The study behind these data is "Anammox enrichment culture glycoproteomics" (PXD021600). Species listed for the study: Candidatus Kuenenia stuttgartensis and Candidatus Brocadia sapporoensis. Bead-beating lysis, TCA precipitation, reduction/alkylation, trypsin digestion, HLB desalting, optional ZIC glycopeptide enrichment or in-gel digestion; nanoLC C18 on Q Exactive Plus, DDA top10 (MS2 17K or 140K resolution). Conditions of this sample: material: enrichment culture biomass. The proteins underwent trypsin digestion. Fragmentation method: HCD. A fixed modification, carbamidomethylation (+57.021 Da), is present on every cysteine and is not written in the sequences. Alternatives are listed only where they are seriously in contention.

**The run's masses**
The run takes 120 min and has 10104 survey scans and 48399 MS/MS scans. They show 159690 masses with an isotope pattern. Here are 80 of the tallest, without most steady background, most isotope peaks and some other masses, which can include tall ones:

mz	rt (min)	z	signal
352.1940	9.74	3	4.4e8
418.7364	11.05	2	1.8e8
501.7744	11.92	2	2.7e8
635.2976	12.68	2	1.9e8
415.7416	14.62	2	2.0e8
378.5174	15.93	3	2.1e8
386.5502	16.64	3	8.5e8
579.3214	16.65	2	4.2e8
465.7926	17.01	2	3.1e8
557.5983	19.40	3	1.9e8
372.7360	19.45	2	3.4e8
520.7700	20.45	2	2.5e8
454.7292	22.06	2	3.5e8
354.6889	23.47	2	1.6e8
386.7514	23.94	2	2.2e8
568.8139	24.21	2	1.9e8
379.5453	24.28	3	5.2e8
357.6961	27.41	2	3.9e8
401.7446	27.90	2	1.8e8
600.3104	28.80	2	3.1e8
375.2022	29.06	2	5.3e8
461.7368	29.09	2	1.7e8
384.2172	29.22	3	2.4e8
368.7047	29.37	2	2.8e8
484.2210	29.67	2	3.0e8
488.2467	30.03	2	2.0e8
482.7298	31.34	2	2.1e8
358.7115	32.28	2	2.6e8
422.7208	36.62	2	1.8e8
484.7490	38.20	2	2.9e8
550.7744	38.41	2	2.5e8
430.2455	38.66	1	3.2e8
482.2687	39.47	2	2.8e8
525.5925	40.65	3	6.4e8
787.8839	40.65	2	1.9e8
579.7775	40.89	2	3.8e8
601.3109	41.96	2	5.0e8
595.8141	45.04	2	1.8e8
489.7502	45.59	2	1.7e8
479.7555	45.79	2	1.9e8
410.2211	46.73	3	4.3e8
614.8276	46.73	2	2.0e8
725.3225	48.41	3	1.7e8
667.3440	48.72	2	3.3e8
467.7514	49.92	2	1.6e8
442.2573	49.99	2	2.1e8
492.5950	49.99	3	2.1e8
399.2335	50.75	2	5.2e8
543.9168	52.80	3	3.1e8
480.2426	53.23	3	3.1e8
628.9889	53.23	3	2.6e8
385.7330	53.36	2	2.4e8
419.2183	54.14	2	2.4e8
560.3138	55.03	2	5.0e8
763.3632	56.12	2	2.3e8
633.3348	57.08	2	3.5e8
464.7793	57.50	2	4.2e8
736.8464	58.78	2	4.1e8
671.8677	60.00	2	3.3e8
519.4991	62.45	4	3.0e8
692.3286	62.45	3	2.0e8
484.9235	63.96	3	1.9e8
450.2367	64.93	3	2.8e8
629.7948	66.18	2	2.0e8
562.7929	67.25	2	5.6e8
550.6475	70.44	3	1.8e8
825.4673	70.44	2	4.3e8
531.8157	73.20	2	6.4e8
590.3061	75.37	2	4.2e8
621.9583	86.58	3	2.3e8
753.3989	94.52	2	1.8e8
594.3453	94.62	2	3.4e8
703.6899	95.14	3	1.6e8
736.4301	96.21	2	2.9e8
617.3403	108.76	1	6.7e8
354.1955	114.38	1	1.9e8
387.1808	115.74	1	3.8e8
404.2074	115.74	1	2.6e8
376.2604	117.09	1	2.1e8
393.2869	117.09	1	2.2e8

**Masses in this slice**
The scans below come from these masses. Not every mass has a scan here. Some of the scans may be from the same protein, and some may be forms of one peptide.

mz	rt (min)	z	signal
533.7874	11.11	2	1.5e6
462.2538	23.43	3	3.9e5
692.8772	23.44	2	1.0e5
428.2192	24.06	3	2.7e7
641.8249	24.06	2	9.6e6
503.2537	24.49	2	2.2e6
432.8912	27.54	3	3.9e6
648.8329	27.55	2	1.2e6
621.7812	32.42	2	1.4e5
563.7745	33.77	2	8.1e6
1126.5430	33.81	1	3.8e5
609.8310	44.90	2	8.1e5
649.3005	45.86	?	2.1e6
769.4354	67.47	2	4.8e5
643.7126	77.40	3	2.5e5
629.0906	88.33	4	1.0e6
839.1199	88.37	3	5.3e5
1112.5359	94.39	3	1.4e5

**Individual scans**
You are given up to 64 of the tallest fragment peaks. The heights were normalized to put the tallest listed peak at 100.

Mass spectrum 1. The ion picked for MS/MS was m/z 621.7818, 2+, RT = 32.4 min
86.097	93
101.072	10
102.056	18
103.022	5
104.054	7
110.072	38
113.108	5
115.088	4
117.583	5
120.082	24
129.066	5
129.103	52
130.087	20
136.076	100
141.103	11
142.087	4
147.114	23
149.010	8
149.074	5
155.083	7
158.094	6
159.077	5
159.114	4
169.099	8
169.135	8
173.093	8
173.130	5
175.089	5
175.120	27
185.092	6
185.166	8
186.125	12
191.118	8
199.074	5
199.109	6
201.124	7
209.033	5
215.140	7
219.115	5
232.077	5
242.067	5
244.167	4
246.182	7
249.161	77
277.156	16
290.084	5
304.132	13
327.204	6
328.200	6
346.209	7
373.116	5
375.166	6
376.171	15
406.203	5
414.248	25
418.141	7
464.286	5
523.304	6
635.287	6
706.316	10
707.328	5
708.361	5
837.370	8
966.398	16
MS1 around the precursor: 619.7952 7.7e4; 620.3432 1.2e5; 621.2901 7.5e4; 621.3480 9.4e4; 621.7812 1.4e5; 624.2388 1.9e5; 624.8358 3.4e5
Annotated peaks:
y1 +K: 147.114
y3 +QA: 346.209
y5 +CE: 635.287
y6 +A: 706.316
y7 +M: 837.370
y8 +E: 966.398
b2 +YI: 277.156
b3 +E: 406.203
y1-H2O: 129.103
y1-NH3: 130.087
y2-NH3: 201.124
y3-H2O: 328.200
a2: 249.161
internal AC: 232.077
internal CE: 290.084
internal CEQ: 418.141
imm. L/I: 86.097
imm. Q: 101.072
imm. E: 102.056
imm. M: 104.054
imm. Y: 136.076
Best hit: YIEMACEQAK
Match probability: 0.99
From: TldD protein, part of proposed TldE/TldD proteolytic complex (KsCSTR_43030, Q1PX64, Kuenenia stuttgartiensis)

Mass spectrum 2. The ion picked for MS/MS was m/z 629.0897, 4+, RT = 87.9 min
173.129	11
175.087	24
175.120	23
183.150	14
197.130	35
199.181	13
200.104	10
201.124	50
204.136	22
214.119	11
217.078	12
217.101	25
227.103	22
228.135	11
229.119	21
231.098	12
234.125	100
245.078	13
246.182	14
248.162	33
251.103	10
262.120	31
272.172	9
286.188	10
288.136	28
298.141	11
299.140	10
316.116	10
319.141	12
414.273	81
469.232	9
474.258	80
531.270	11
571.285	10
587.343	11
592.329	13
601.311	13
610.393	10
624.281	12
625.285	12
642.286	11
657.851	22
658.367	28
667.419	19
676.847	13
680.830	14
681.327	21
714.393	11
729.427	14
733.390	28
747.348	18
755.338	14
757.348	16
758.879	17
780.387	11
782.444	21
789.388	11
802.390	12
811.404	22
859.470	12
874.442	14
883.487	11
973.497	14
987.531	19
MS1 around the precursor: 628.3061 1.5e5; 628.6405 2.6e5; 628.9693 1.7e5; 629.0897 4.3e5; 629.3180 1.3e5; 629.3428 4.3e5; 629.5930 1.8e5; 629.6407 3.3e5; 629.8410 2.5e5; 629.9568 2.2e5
Annotated peaks:
y2 +TK: 248.162
y4 +PE: 474.258
y5 +L: 587.343
y9: 973.497
b7: 874.442
b8 +I: 987.531
b10^2 +PV: 592.329
b11^2 +M: 657.851
b12^2 +L: 714.393
y4-NH3^2: 229.119
internal DEA: 316.116
Best hit: RYPVKDDIPVMLIDEAALPETK
Match probability: 0.99
From: UPF0434 protein KsCSTR_07630 (KsCSTR_07630, Q1PZI0, Kuenenia stuttgartiensis)
Probably mixed in: VSEYYVNFTDGPVPLGK/3 at m/z 628.99, with y2 204.136, y4 414.273, y6 610.393, y7 667.419, y8 782.444, y9 883.487

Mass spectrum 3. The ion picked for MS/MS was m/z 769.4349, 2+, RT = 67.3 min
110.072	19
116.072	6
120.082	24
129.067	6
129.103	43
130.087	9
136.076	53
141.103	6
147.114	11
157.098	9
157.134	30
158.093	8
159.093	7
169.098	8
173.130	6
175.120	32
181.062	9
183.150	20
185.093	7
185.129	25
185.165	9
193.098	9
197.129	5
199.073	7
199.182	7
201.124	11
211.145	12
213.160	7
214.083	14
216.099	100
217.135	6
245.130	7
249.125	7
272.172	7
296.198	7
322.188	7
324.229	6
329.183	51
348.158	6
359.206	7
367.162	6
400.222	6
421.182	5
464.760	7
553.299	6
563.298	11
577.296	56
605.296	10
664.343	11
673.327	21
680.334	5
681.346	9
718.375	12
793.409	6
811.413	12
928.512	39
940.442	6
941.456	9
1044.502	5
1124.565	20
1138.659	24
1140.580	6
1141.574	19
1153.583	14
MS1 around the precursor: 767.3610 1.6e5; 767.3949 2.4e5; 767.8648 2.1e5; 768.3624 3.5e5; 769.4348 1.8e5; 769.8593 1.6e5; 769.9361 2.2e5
Annotated peaks:
y1 +K: 147.114
y5: 605.296
y6 +I: 718.375
y8 +PI: 928.512
y8^2: 464.760
y10 +PI: 1138.659
b2 +SQ: 216.099
b3 +L: 329.183
b4 +A: 400.222
y1-H2O: 129.103
y1-NH3: 130.087
b2-NH3: 199.073
internal IPI: 324.229
internal PIIND: 553.299
Best hit: SQLAPIPIINDQTK
Match probability: 0.99
From: TldD protein, part of proposed TldE/TldD proteolytic complex (KsCSTR_43030, Q1PX64, Kuenenia stuttgartiensis)

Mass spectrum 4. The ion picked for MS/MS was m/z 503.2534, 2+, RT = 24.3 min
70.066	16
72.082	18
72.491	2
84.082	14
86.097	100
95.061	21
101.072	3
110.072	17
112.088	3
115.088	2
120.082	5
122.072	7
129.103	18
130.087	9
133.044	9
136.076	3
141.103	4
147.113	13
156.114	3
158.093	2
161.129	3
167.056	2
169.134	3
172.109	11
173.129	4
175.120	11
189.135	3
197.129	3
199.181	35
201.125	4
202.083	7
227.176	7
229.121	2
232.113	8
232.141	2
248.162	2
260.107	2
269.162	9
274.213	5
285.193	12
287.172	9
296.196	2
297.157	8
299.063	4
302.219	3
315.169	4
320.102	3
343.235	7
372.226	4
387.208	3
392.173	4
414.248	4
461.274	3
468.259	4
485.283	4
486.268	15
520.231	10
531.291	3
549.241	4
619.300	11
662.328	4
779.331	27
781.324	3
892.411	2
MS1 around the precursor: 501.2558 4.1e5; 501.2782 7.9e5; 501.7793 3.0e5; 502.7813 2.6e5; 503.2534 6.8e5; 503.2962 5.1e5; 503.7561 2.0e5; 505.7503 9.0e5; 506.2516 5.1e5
Annotated peaks:
y1 +R: 175.120
y2 +G: 232.141
y3 +C: 392.173
y4 +Q: 520.231
y5 +V: 619.300
y6 +C: 779.331
y7 +I: 892.411
b2 +II: 227.176
b3 +C: 387.208
y1-NH3: 158.093
a2: 199.181
internal CV-CO: 232.113
internal CV: 260.107
imm. V: 72.082
imm. L/I: 86.097
imm. Q: 101.072
imm. R-NH3: 112.088
imm. C(cam): 133.044
Best hit: IICVQCGR
Match probability: 0.99
From: UPF0434 protein KsCSTR_07630 (KsCSTR_07630, Q1PZI0, Kuenenia stuttgartiensis)

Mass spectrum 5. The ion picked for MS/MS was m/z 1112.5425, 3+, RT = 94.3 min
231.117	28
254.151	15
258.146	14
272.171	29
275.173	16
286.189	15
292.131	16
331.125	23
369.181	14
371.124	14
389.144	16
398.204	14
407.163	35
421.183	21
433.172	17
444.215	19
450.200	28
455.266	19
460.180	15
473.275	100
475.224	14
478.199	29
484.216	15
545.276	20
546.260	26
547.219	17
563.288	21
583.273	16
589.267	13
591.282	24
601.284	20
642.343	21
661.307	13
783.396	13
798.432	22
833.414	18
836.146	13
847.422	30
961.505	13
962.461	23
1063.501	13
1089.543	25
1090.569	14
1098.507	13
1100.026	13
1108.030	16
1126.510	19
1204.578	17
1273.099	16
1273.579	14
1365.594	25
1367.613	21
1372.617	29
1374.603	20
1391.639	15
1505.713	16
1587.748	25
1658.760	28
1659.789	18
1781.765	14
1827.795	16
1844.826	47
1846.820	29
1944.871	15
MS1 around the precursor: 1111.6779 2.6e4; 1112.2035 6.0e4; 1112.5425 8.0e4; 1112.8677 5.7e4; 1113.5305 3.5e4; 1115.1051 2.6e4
Annotated peaks:
y2 +QK: 275.173
y4 +PT: 473.275
y8: 847.422
y9 +D: 962.461
y14: 1587.748
y15 +A: 1658.760
y17 +GE: 1844.826
y21^2: 1108.030
b3 +FGS: 292.131
b4 +D: 407.163
b5 +A: 478.199
b6 +L: 591.282
y2-NH3: 258.146
y4-H2O: 455.266
y17-NH3: 1827.795
b4-H2O: 389.144
b5-H2O: 460.180
b27-NH3^2: 1372.617
a5: 450.200
a6: 563.288
internal GSDA: 331.125
Best hit: FGSDALSIVDDGTLVGEAGYNKYDSEGTPTQK picked at isotope +1
Match probability: 0.90
From: TldD protein, part of proposed TldE/TldD proteolytic complex (KsCSTR_43030, Q1PX64, Kuenenia stuttgartiensis)

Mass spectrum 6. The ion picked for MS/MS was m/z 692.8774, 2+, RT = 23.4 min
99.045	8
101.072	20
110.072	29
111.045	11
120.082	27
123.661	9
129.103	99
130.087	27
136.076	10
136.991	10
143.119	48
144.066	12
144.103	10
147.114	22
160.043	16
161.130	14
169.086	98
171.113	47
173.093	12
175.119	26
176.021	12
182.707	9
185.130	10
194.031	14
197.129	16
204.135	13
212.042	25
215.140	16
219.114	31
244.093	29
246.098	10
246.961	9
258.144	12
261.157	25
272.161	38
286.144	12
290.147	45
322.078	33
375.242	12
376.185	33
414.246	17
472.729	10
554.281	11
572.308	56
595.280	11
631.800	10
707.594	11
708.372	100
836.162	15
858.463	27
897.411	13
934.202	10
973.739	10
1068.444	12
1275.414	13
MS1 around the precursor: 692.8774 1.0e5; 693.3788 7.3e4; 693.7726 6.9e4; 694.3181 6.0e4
Annotated peaks:
y1 +K: 147.114
y2 +G: 204.135
y3 +G: 261.157
y4 +N[Deamidated]: 376.185
y6 +PV: 572.308
y9 +SAK: 858.463
b2 +AV: 171.113
b3 +D: 286.144
y1-H2O: 129.103
y1-NH3: 130.087
a2: 143.119
a3: 258.144
internal LSA: 272.161
imm. Q: 101.072
Best hit: AVDQLSAKPVN[Deamidated]GGK
Match probability: 0.98
From: TldD protein, part of proposed TldE/TldD proteolytic complex (KsCSTR_43030, Q1PX64, Kuenenia stuttgartiensis)

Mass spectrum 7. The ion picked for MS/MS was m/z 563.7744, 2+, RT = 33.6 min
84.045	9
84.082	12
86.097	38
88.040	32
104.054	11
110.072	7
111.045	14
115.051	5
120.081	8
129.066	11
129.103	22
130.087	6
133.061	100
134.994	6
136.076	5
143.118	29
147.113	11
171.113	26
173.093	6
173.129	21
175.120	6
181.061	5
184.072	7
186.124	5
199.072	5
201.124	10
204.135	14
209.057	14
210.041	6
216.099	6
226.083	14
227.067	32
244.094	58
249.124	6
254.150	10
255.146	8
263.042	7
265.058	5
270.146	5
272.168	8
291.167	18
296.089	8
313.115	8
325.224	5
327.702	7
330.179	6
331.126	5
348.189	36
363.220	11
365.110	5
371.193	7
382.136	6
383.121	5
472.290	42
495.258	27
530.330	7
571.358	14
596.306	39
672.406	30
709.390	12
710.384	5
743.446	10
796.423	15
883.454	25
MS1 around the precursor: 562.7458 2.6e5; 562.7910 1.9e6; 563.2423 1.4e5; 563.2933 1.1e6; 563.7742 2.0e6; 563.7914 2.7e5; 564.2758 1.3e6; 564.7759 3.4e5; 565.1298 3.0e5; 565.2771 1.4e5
Annotated peaks:
y1 +K: 147.113
y2 +G: 204.135
y3 +S: 291.167
y4 +G: 348.189
y5 +F: 495.258
y6 +T: 596.306
y7 +I: 709.390
y8 +S: 796.423
y9 +S: 883.454
b2 +DQ: 244.094
b3 +S: 331.126
y1-H2O: 129.103
y1-NH3: 130.087
y2-H2O: 186.124
y4-H2O: 330.179
b2-H2O: 226.083
b2-NH3: 227.067
b3-H2O: 313.115
a1: 88.040
a2: 216.099
internal SI-CO: 173.129
internal SI: 201.124
internal TF: 249.124
imm. Q-NH3: 84.045
imm. K-NH3: 84.082
imm. L/I: 86.097
imm. F: 120.081
Best hit: DQSSITFGSGK
Match probability: 0.99
From: YfdX protein (kuste3993, Q1Q417, Kuenenia stuttgartiensis)

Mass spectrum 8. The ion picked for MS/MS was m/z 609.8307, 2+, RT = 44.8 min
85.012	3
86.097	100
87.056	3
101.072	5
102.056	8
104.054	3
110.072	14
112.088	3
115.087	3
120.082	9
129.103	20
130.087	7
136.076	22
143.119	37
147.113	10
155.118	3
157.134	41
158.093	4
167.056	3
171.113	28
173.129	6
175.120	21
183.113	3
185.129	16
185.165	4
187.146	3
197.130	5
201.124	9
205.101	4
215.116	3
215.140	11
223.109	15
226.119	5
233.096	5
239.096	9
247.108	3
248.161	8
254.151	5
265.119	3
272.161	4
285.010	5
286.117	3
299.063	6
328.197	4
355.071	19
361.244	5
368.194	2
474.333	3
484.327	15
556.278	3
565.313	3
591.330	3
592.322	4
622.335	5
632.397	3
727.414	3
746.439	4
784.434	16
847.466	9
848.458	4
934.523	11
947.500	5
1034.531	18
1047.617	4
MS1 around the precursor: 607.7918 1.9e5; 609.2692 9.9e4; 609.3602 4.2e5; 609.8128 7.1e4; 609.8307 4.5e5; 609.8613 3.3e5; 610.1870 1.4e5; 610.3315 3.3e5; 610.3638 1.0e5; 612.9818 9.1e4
Annotated peaks:
y1 +R: 175.120
y4 +PIV: 484.327
y6 +NE: 727.414
y7 +G: 784.434
y8 +Y: 947.500
y9 +S: 1034.531
b2 +AI: 185.129
b3 +S: 272.161
y1-NH3: 158.093
b3-H2O: 254.151
a2: 157.134
internal IS-CO: 173.129
internal IS-H2O: 183.113
internal IS: 201.124
imm. L/I: 86.097
imm. N: 87.056
imm. E: 102.056
imm. R-NH3: 112.088
imm. Y: 136.076
Best hit: AISYGNEPIVR
Match probability: 0.99
From: TldD protein, part of proposed TldE/TldD proteolytic complex (KsCSTR_43030, Q1PX64, Kuenenia stuttgartiensis)
Probably mixed in: AVISTNGTLITK/2 at m/z 609.36, with y1 147.113, b2 171.113, y2 248.161, y3 361.244, y4 474.333, y6 632.397, y9 934.523, y10 1047.617

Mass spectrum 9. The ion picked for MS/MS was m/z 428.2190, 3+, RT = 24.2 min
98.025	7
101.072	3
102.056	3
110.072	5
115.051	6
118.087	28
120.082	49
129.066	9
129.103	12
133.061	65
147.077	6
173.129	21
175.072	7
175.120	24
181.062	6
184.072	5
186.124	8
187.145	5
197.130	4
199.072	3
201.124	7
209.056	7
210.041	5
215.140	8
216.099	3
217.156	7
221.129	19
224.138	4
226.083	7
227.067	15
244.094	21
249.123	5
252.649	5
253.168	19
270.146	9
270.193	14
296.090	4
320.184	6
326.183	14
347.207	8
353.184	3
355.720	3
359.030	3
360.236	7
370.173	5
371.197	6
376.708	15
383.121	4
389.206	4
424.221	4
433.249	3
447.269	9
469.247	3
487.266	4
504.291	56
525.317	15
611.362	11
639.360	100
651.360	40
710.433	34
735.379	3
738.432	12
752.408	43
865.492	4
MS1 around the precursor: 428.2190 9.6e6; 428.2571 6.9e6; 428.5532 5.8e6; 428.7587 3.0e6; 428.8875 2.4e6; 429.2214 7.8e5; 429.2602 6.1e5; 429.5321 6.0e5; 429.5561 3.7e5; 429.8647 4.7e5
Against scan 7, the neutral mass is about 156.10 Da heavier. Recurring here: that scan's b2. Shifted by that mass: that scan's y2 to 360.236 (y3 here), y3 to 447.269 (y4 here), y4 to 504.291 (y5 here), y5 to 651.360 (y6 here), y6 to 752.408 (y7 here).
Annotated peaks:
y1 +R: 175.120
y3 +GK: 360.236
y4 +S: 447.269
y4^2: 224.138
y5 +G: 504.291
y5^2: 252.649
y6 +F: 651.360
y6^2: 326.183
y7 +T: 752.408
y7^2: 376.708
y8 +I: 865.492
y8^2: 433.249
b2 +DQ: 244.094
y5-NH3: 487.266
y7-NH3: 735.379
b2-H2O: 226.083
b2-NH3: 227.067
a2: 216.099
internal SSIT: 389.206
imm. Q: 101.072
imm. F: 120.082
Best hit: DQSSITFGSGKR
Match probability: 0.99
From: YfdX protein (kuste3993, Q1Q417, Kuenenia stuttgartiensis)

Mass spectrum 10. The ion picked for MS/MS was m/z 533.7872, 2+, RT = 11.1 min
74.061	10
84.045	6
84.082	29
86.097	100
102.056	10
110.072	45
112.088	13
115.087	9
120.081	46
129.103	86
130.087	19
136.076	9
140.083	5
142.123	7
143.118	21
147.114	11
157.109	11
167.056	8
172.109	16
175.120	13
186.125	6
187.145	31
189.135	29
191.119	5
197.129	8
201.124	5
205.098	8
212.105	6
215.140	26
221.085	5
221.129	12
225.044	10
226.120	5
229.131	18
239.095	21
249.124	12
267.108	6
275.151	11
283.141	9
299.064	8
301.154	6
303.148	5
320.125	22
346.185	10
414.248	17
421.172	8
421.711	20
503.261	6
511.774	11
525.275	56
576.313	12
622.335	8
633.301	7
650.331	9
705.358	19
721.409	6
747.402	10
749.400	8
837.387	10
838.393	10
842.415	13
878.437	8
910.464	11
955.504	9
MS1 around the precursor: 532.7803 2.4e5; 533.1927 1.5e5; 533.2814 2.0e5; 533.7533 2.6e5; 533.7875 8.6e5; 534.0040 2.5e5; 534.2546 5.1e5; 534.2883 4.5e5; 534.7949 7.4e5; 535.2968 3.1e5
Annotated peaks:
y1 +R[Methyl]: 189.135
y6: 747.402
y7 +Y: 910.464
b5: 650.331
b6 +V: 749.400
b7 +E: 878.437
y1-NH3: 172.109
y2-NH3: 301.154
b2-NH3: 303.148
b5-NH3: 633.301
a5: 622.335
prec-NH3^2: 525.275
imm. T: 74.061
imm. E-H2O: 84.045
imm. E: 102.056
imm. R-NH3: 112.088
imm. Y: 136.076
Best hit: RYQTTVER[Methyl]
Match probability: 0.75
From: YfdX protein (kuste3993, Q1Q417, Kuenenia stuttgartiensis), if the peptide is right

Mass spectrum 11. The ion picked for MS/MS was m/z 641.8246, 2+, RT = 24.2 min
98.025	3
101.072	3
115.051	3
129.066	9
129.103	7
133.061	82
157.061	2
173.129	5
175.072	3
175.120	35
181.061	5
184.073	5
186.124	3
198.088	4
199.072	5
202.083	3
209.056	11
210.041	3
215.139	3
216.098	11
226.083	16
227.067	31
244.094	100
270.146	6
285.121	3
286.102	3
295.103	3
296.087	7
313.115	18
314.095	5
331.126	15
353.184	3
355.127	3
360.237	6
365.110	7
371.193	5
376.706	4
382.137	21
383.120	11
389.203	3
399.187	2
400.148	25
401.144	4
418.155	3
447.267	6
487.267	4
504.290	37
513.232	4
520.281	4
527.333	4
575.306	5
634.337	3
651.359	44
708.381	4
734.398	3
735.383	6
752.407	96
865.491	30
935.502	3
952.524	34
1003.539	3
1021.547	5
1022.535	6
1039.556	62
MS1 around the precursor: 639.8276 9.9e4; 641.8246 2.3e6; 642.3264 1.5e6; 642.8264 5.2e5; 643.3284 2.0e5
The same neutral mass as scan 9, in a different charge state and at about the same time. The peaks in common include that scan's y1, y3, y4, y5, y6, y7, y7^2 and y8.
Annotated peaks:
y1 +R: 175.120
y3 +GK: 360.237
y4 +S: 447.267
y5 +G: 504.290
y6 +F: 651.359
y7 +T: 752.407
y7^2: 376.706
y8 +I: 865.491
y9 +S: 952.524
y10 +S: 1039.556
y10^2: 520.281
b2 +DQ: 244.094
b3 +S: 331.126
b4 +S: 418.155
y5-NH3: 487.267
y6-NH3: 634.337
y7-H2O: 734.398
y7-NH3: 735.383
y9-NH3: 935.502
y10-H2O: 1021.547
y10-NH3: 1022.535
y11-H2O^2: 575.306
b2-H2O: 226.083
b2-NH3: 227.067
b3-H2O: 313.115
b4-H2O: 400.148
b5-H2O: 513.232
a2: 216.098
internal SS-H2O: 157.061
internal SS: 175.072
internal GSG-H2O: 184.073
internal GK: 186.124
internal GSG: 202.083
internal IT: 215.139
internal SSIT: 389.203
imm. Q: 101.072
Best hit: DQSSITFGSGKR
Match probability: 0.99
From: YfdX protein (kuste3993, Q1Q417, Kuenenia stuttgartiensis)

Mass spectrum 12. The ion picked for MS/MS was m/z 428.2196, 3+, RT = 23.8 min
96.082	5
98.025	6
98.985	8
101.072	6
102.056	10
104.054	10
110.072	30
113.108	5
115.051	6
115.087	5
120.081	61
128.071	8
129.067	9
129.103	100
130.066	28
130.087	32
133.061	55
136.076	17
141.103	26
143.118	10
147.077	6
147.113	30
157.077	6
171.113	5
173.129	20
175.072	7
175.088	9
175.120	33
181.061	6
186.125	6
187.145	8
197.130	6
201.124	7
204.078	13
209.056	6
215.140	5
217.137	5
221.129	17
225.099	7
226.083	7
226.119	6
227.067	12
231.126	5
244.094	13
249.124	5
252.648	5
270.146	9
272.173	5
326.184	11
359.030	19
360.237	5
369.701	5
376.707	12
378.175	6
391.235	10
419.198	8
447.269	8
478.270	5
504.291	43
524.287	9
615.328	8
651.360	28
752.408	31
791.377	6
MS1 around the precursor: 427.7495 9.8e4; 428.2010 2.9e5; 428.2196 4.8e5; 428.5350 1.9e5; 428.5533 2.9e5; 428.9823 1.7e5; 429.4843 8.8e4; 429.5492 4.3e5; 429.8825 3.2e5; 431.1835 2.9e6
Same precursor as scan 9 and at about the same time. Shared peaks include that scan's y3, y4, y5, y5^2, y6, y6^2, y7 and y7^2.
Annotated peaks:
y1 +R: 175.120
y3 +GK: 360.237
y4 +S: 447.269
y5 +G: 504.291
y5^2: 252.648
y6 +F: 651.360
y6^2: 326.184
y7 +T: 752.408
y7^2: 376.707
b2 +DQ: 244.094
b2-H2O: 226.083
b2-NH3: 227.067
imm. Q: 101.072
imm. F: 120.081
Best hit: DQSSITFGSGKR
Match probability: 0.99
From: YfdX protein (kuste3993, Q1Q417, Kuenenia stuttgartiensis)

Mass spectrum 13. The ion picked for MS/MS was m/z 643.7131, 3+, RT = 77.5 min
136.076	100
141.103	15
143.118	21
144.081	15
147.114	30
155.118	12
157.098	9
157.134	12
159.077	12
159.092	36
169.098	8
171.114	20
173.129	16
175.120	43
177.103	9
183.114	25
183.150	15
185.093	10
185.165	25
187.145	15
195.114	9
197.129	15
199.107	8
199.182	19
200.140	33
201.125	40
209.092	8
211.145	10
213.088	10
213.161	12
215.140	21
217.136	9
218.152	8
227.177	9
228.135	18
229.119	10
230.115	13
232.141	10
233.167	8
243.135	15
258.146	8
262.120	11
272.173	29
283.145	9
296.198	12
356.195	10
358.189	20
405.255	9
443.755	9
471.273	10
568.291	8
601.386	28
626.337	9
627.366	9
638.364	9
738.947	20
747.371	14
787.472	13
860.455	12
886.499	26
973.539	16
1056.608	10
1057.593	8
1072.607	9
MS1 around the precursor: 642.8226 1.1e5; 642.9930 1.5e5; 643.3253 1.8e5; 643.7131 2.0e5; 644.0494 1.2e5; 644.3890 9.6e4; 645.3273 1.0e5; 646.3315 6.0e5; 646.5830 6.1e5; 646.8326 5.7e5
Annotated peaks:
y1 +K: 147.114
y8: 886.499
y8^2: 443.755
y10 +GI: 1056.608
y14^2: 738.947
y15^2 +P: 787.472
b2 +NL: 228.135
b3 +Q: 356.195
a2: 200.140
Best hit: NLQPPPIIGIPENITGKK
Match probability: 0.90
From: Putative UDP-N-acetylglucosamine pyrophosphorylase (uap1, Q1PVM4, Kuenenia stuttgartiensis)

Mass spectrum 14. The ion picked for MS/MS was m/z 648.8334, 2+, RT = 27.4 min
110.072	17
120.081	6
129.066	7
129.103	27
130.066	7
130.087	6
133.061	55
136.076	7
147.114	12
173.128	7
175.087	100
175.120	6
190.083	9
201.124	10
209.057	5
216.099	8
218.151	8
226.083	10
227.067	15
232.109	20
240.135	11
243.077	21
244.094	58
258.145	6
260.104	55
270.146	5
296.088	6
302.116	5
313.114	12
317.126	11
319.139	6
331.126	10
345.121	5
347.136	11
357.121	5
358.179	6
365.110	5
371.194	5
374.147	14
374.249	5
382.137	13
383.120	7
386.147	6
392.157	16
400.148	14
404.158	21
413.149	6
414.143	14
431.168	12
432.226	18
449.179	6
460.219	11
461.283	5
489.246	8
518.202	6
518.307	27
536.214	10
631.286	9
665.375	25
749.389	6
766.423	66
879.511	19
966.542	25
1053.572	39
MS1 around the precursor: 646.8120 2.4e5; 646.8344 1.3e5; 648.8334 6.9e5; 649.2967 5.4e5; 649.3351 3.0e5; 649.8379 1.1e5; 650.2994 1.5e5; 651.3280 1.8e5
Against scan 12, this peptide measures about 14.02 Da heavier. The peaks in common include scan 12's b2 and y1. Shifted by that mass: scan 12's y3 to 374.249, y4 to 461.283, y5 to 518.307, y6 to 665.375, y7 to 766.423.
Annotated peaks:
y1 +R: 175.120
y3 +GK[Methyl]: 374.249
y4 +S: 461.283
y5 +G: 518.307
y6 +F: 665.375
y7 +T: 766.423
y8 +I: 879.511
y9 +S: 966.542
y10 +S: 1053.572
b2 +DQ: 244.094
b3 +S: 331.126
b2-H2O: 226.083
b2-NH3: 227.067
b3-H2O: 313.114
b4-H2O: 400.148
a2: 216.099
imm. F: 120.081
Best hit: DQSSITFGSGK[Methyl]R
Match probability: 0.85
From: YfdX protein (kuste3993, Q1Q417, Kuenenia stuttgartiensis)

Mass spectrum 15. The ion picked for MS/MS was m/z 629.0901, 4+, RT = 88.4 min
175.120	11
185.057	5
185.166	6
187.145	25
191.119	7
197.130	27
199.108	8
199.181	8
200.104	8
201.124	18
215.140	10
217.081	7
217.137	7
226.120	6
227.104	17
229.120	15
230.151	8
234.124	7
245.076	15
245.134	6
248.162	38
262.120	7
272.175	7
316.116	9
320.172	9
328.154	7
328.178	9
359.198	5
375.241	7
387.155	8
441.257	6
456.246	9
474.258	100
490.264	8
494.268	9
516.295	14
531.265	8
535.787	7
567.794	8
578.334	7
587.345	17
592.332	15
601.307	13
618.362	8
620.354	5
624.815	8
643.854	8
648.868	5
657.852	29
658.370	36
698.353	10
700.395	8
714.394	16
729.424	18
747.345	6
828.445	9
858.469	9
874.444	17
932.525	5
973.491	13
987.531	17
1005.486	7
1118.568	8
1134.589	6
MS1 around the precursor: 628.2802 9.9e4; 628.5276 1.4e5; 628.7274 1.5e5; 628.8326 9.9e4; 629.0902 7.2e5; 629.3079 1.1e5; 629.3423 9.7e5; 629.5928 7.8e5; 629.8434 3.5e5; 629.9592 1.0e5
Same precursor as scan 2 and at about the same time. Shared peaks include that scan's b8, b10^2, b11^2, b12^2, y2, y4, y5 and y9.
Annotated peaks:
y2 +TK: 248.162
y4 +PE: 474.258
y5 +L: 587.345
y6 +A: 658.370
y7 +A: 729.424
y8 +E: 858.469
y9 +D: 973.491
b2 +RY: 320.172
b4 +PV: 516.295
b7 +KDD: 874.444
b8 +I: 987.531
b8^2: 494.268
b10^2 +PV: 592.332
b11^2 +M: 657.852
b12^2 +L: 714.394
b14^2 +ID: 828.445
y2-H2O: 230.151
y3-H2O: 359.198
y4-H2O: 456.246
y4-NH3^2: 229.120
internal PV: 197.130
internal PE-CO: 199.108
internal DE-CO: 217.081
internal ML-CO: 217.137
internal PE: 227.104
internal DE: 245.076
internal ML: 245.134
internal DEA: 316.116
internal PET: 328.154
internal DEAA: 387.155
internal IPVM: 441.257
Best hit: RYPVKDDIPVMLIDEAALPETK
Match probability: 0.99
From: UPF0434 protein KsCSTR_07630 (KsCSTR_07630, Q1PZI0, Kuenenia stuttgartiensis)

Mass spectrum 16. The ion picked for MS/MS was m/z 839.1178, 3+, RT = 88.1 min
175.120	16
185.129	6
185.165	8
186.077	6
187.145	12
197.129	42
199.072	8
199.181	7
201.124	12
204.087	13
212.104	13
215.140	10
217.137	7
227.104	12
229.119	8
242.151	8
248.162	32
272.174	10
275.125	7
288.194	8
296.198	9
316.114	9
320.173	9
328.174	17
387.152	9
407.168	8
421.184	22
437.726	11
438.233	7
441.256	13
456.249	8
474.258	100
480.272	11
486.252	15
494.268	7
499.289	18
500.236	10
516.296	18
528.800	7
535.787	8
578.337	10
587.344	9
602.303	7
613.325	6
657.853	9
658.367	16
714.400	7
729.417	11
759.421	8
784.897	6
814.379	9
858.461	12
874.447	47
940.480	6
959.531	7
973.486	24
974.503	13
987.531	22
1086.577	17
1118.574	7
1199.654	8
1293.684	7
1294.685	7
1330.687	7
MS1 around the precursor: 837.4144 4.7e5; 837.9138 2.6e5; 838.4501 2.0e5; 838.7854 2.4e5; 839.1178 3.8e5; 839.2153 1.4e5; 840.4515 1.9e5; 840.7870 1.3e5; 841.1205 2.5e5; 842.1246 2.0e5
Annotated peaks:
y2 +TK: 248.162
y4 +PE: 474.258
y5 +L: 587.344
y7 +AA: 729.417
y8 +E: 858.461
y9 +D: 973.486
y10 +I: 1086.577
y11 +L: 1199.654
y12 +M: 1330.687
b2 +RY: 320.173
b4 +PV: 516.296
b6 +KD: 759.421
b7 +D: 874.447
b7^2: 437.726
b8 +I: 987.531
b8^2: 494.268
b11^2 +PVM: 657.853
b12^2 +L: 714.400
y4-H2O: 456.249
y4-NH3^2: 229.119
a8: 959.531
internal AL: 185.129
internal PV: 197.129
internal PE: 227.104
internal DEA: 316.114
internal DEAA: 387.152
internal IPVM: 441.256
Best hit: RYPVKDDIPVMLIDEAALPETK picked at isotope +2
Match probability: 0.99
From: UPF0434 protein KsCSTR_07630 (KsCSTR_07630, Q1PZI0, Kuenenia stuttgartiensis)

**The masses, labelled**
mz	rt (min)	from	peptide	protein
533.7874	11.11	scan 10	RYQTTVER[Methyl] (uncertain)	YfdX protein (Q1Q417), if the peptide is right
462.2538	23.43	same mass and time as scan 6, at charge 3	AVDQLSAKPVN[Deamidated]GGK	TldD protein, part of proposed TldE/TldD proteolytic complex (Q1PX64)
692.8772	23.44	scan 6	AVDQLSAKPVN[Deamidated]GGK	TldD protein, part of proposed TldE/TldD proteolytic complex (Q1PX64)
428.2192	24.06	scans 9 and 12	DQSSITFGSGKR	YfdX protein (Q1Q417)
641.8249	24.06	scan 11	DQSSITFGSGKR	YfdX protein (Q1Q417)
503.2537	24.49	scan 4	IICVQCGR	UPF0434 protein KsCSTR_07630 (Q1PZI0)
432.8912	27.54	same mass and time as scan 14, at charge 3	DQSSITFGSGK[Methyl]R	YfdX protein (Q1Q417)
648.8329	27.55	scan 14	DQSSITFGSGK[Methyl]R	YfdX protein (Q1Q417)
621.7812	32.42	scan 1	YIEMACEQAK	TldD protein, part of proposed TldE/TldD proteolytic complex (Q1PX64)
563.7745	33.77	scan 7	DQSSITFGSGK	YfdX protein (Q1Q417)
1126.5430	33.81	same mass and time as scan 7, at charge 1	DQSSITFGSGK	YfdX protein (Q1Q417)
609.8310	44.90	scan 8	AISYGNEPIVR	TldD protein, part of proposed TldE/TldD proteolytic complex (Q1PX64)
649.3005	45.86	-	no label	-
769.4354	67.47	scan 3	SQLAPIPIINDQTK	TldD protein, part of proposed TldE/TldD proteolytic complex (Q1PX64)
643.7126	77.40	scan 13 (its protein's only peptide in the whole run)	NLQPPPIIGIPENITGKK	uap1 (rests on one peptide)
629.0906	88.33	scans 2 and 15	RYPVKDDIPVMLIDEAALPETK	UPF0434 protein KsCSTR_07630 (Q1PZI0)
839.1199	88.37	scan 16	RYPVKDDIPVMLIDEAALPETK picked at isotope +2	UPF0434 protein KsCSTR_07630 (Q1PZI0)
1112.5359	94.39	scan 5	FGSDALSIVDDGTLVGEAGYNKYDSEGTPTQK picked at isotope +1	TldD protein, part of proposed TldE/TldD proteolytic complex (Q1PX64)

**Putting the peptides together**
- Scans 1, 3, 5, 6 and 8: 5 peptides of TldD protein, part of proposed TldE/TldD proteolytic complex (KsCSTR_43030, Q1PX64, Kuenenia stuttgartiensis). These scans cover residues 71-80, 87-100, 207-220, 263-294 and 326-336 of its 453 residues.
- Scans 2, 4, 15 and 16: 2 peptides of UPF0434 protein KsCSTR_07630 (KsCSTR_07630, Q1PZI0, Kuenenia stuttgartiensis). These scans cover residues 26-55 of its 59 residues.
- Scans 7, 9, 11, 12 and 14: 2 peptides of YfdX protein (kuste3993, Q1Q417, Kuenenia stuttgartiensis). These scans cover residues 47-58 of its 345 residues. Scan 10 may belong here too.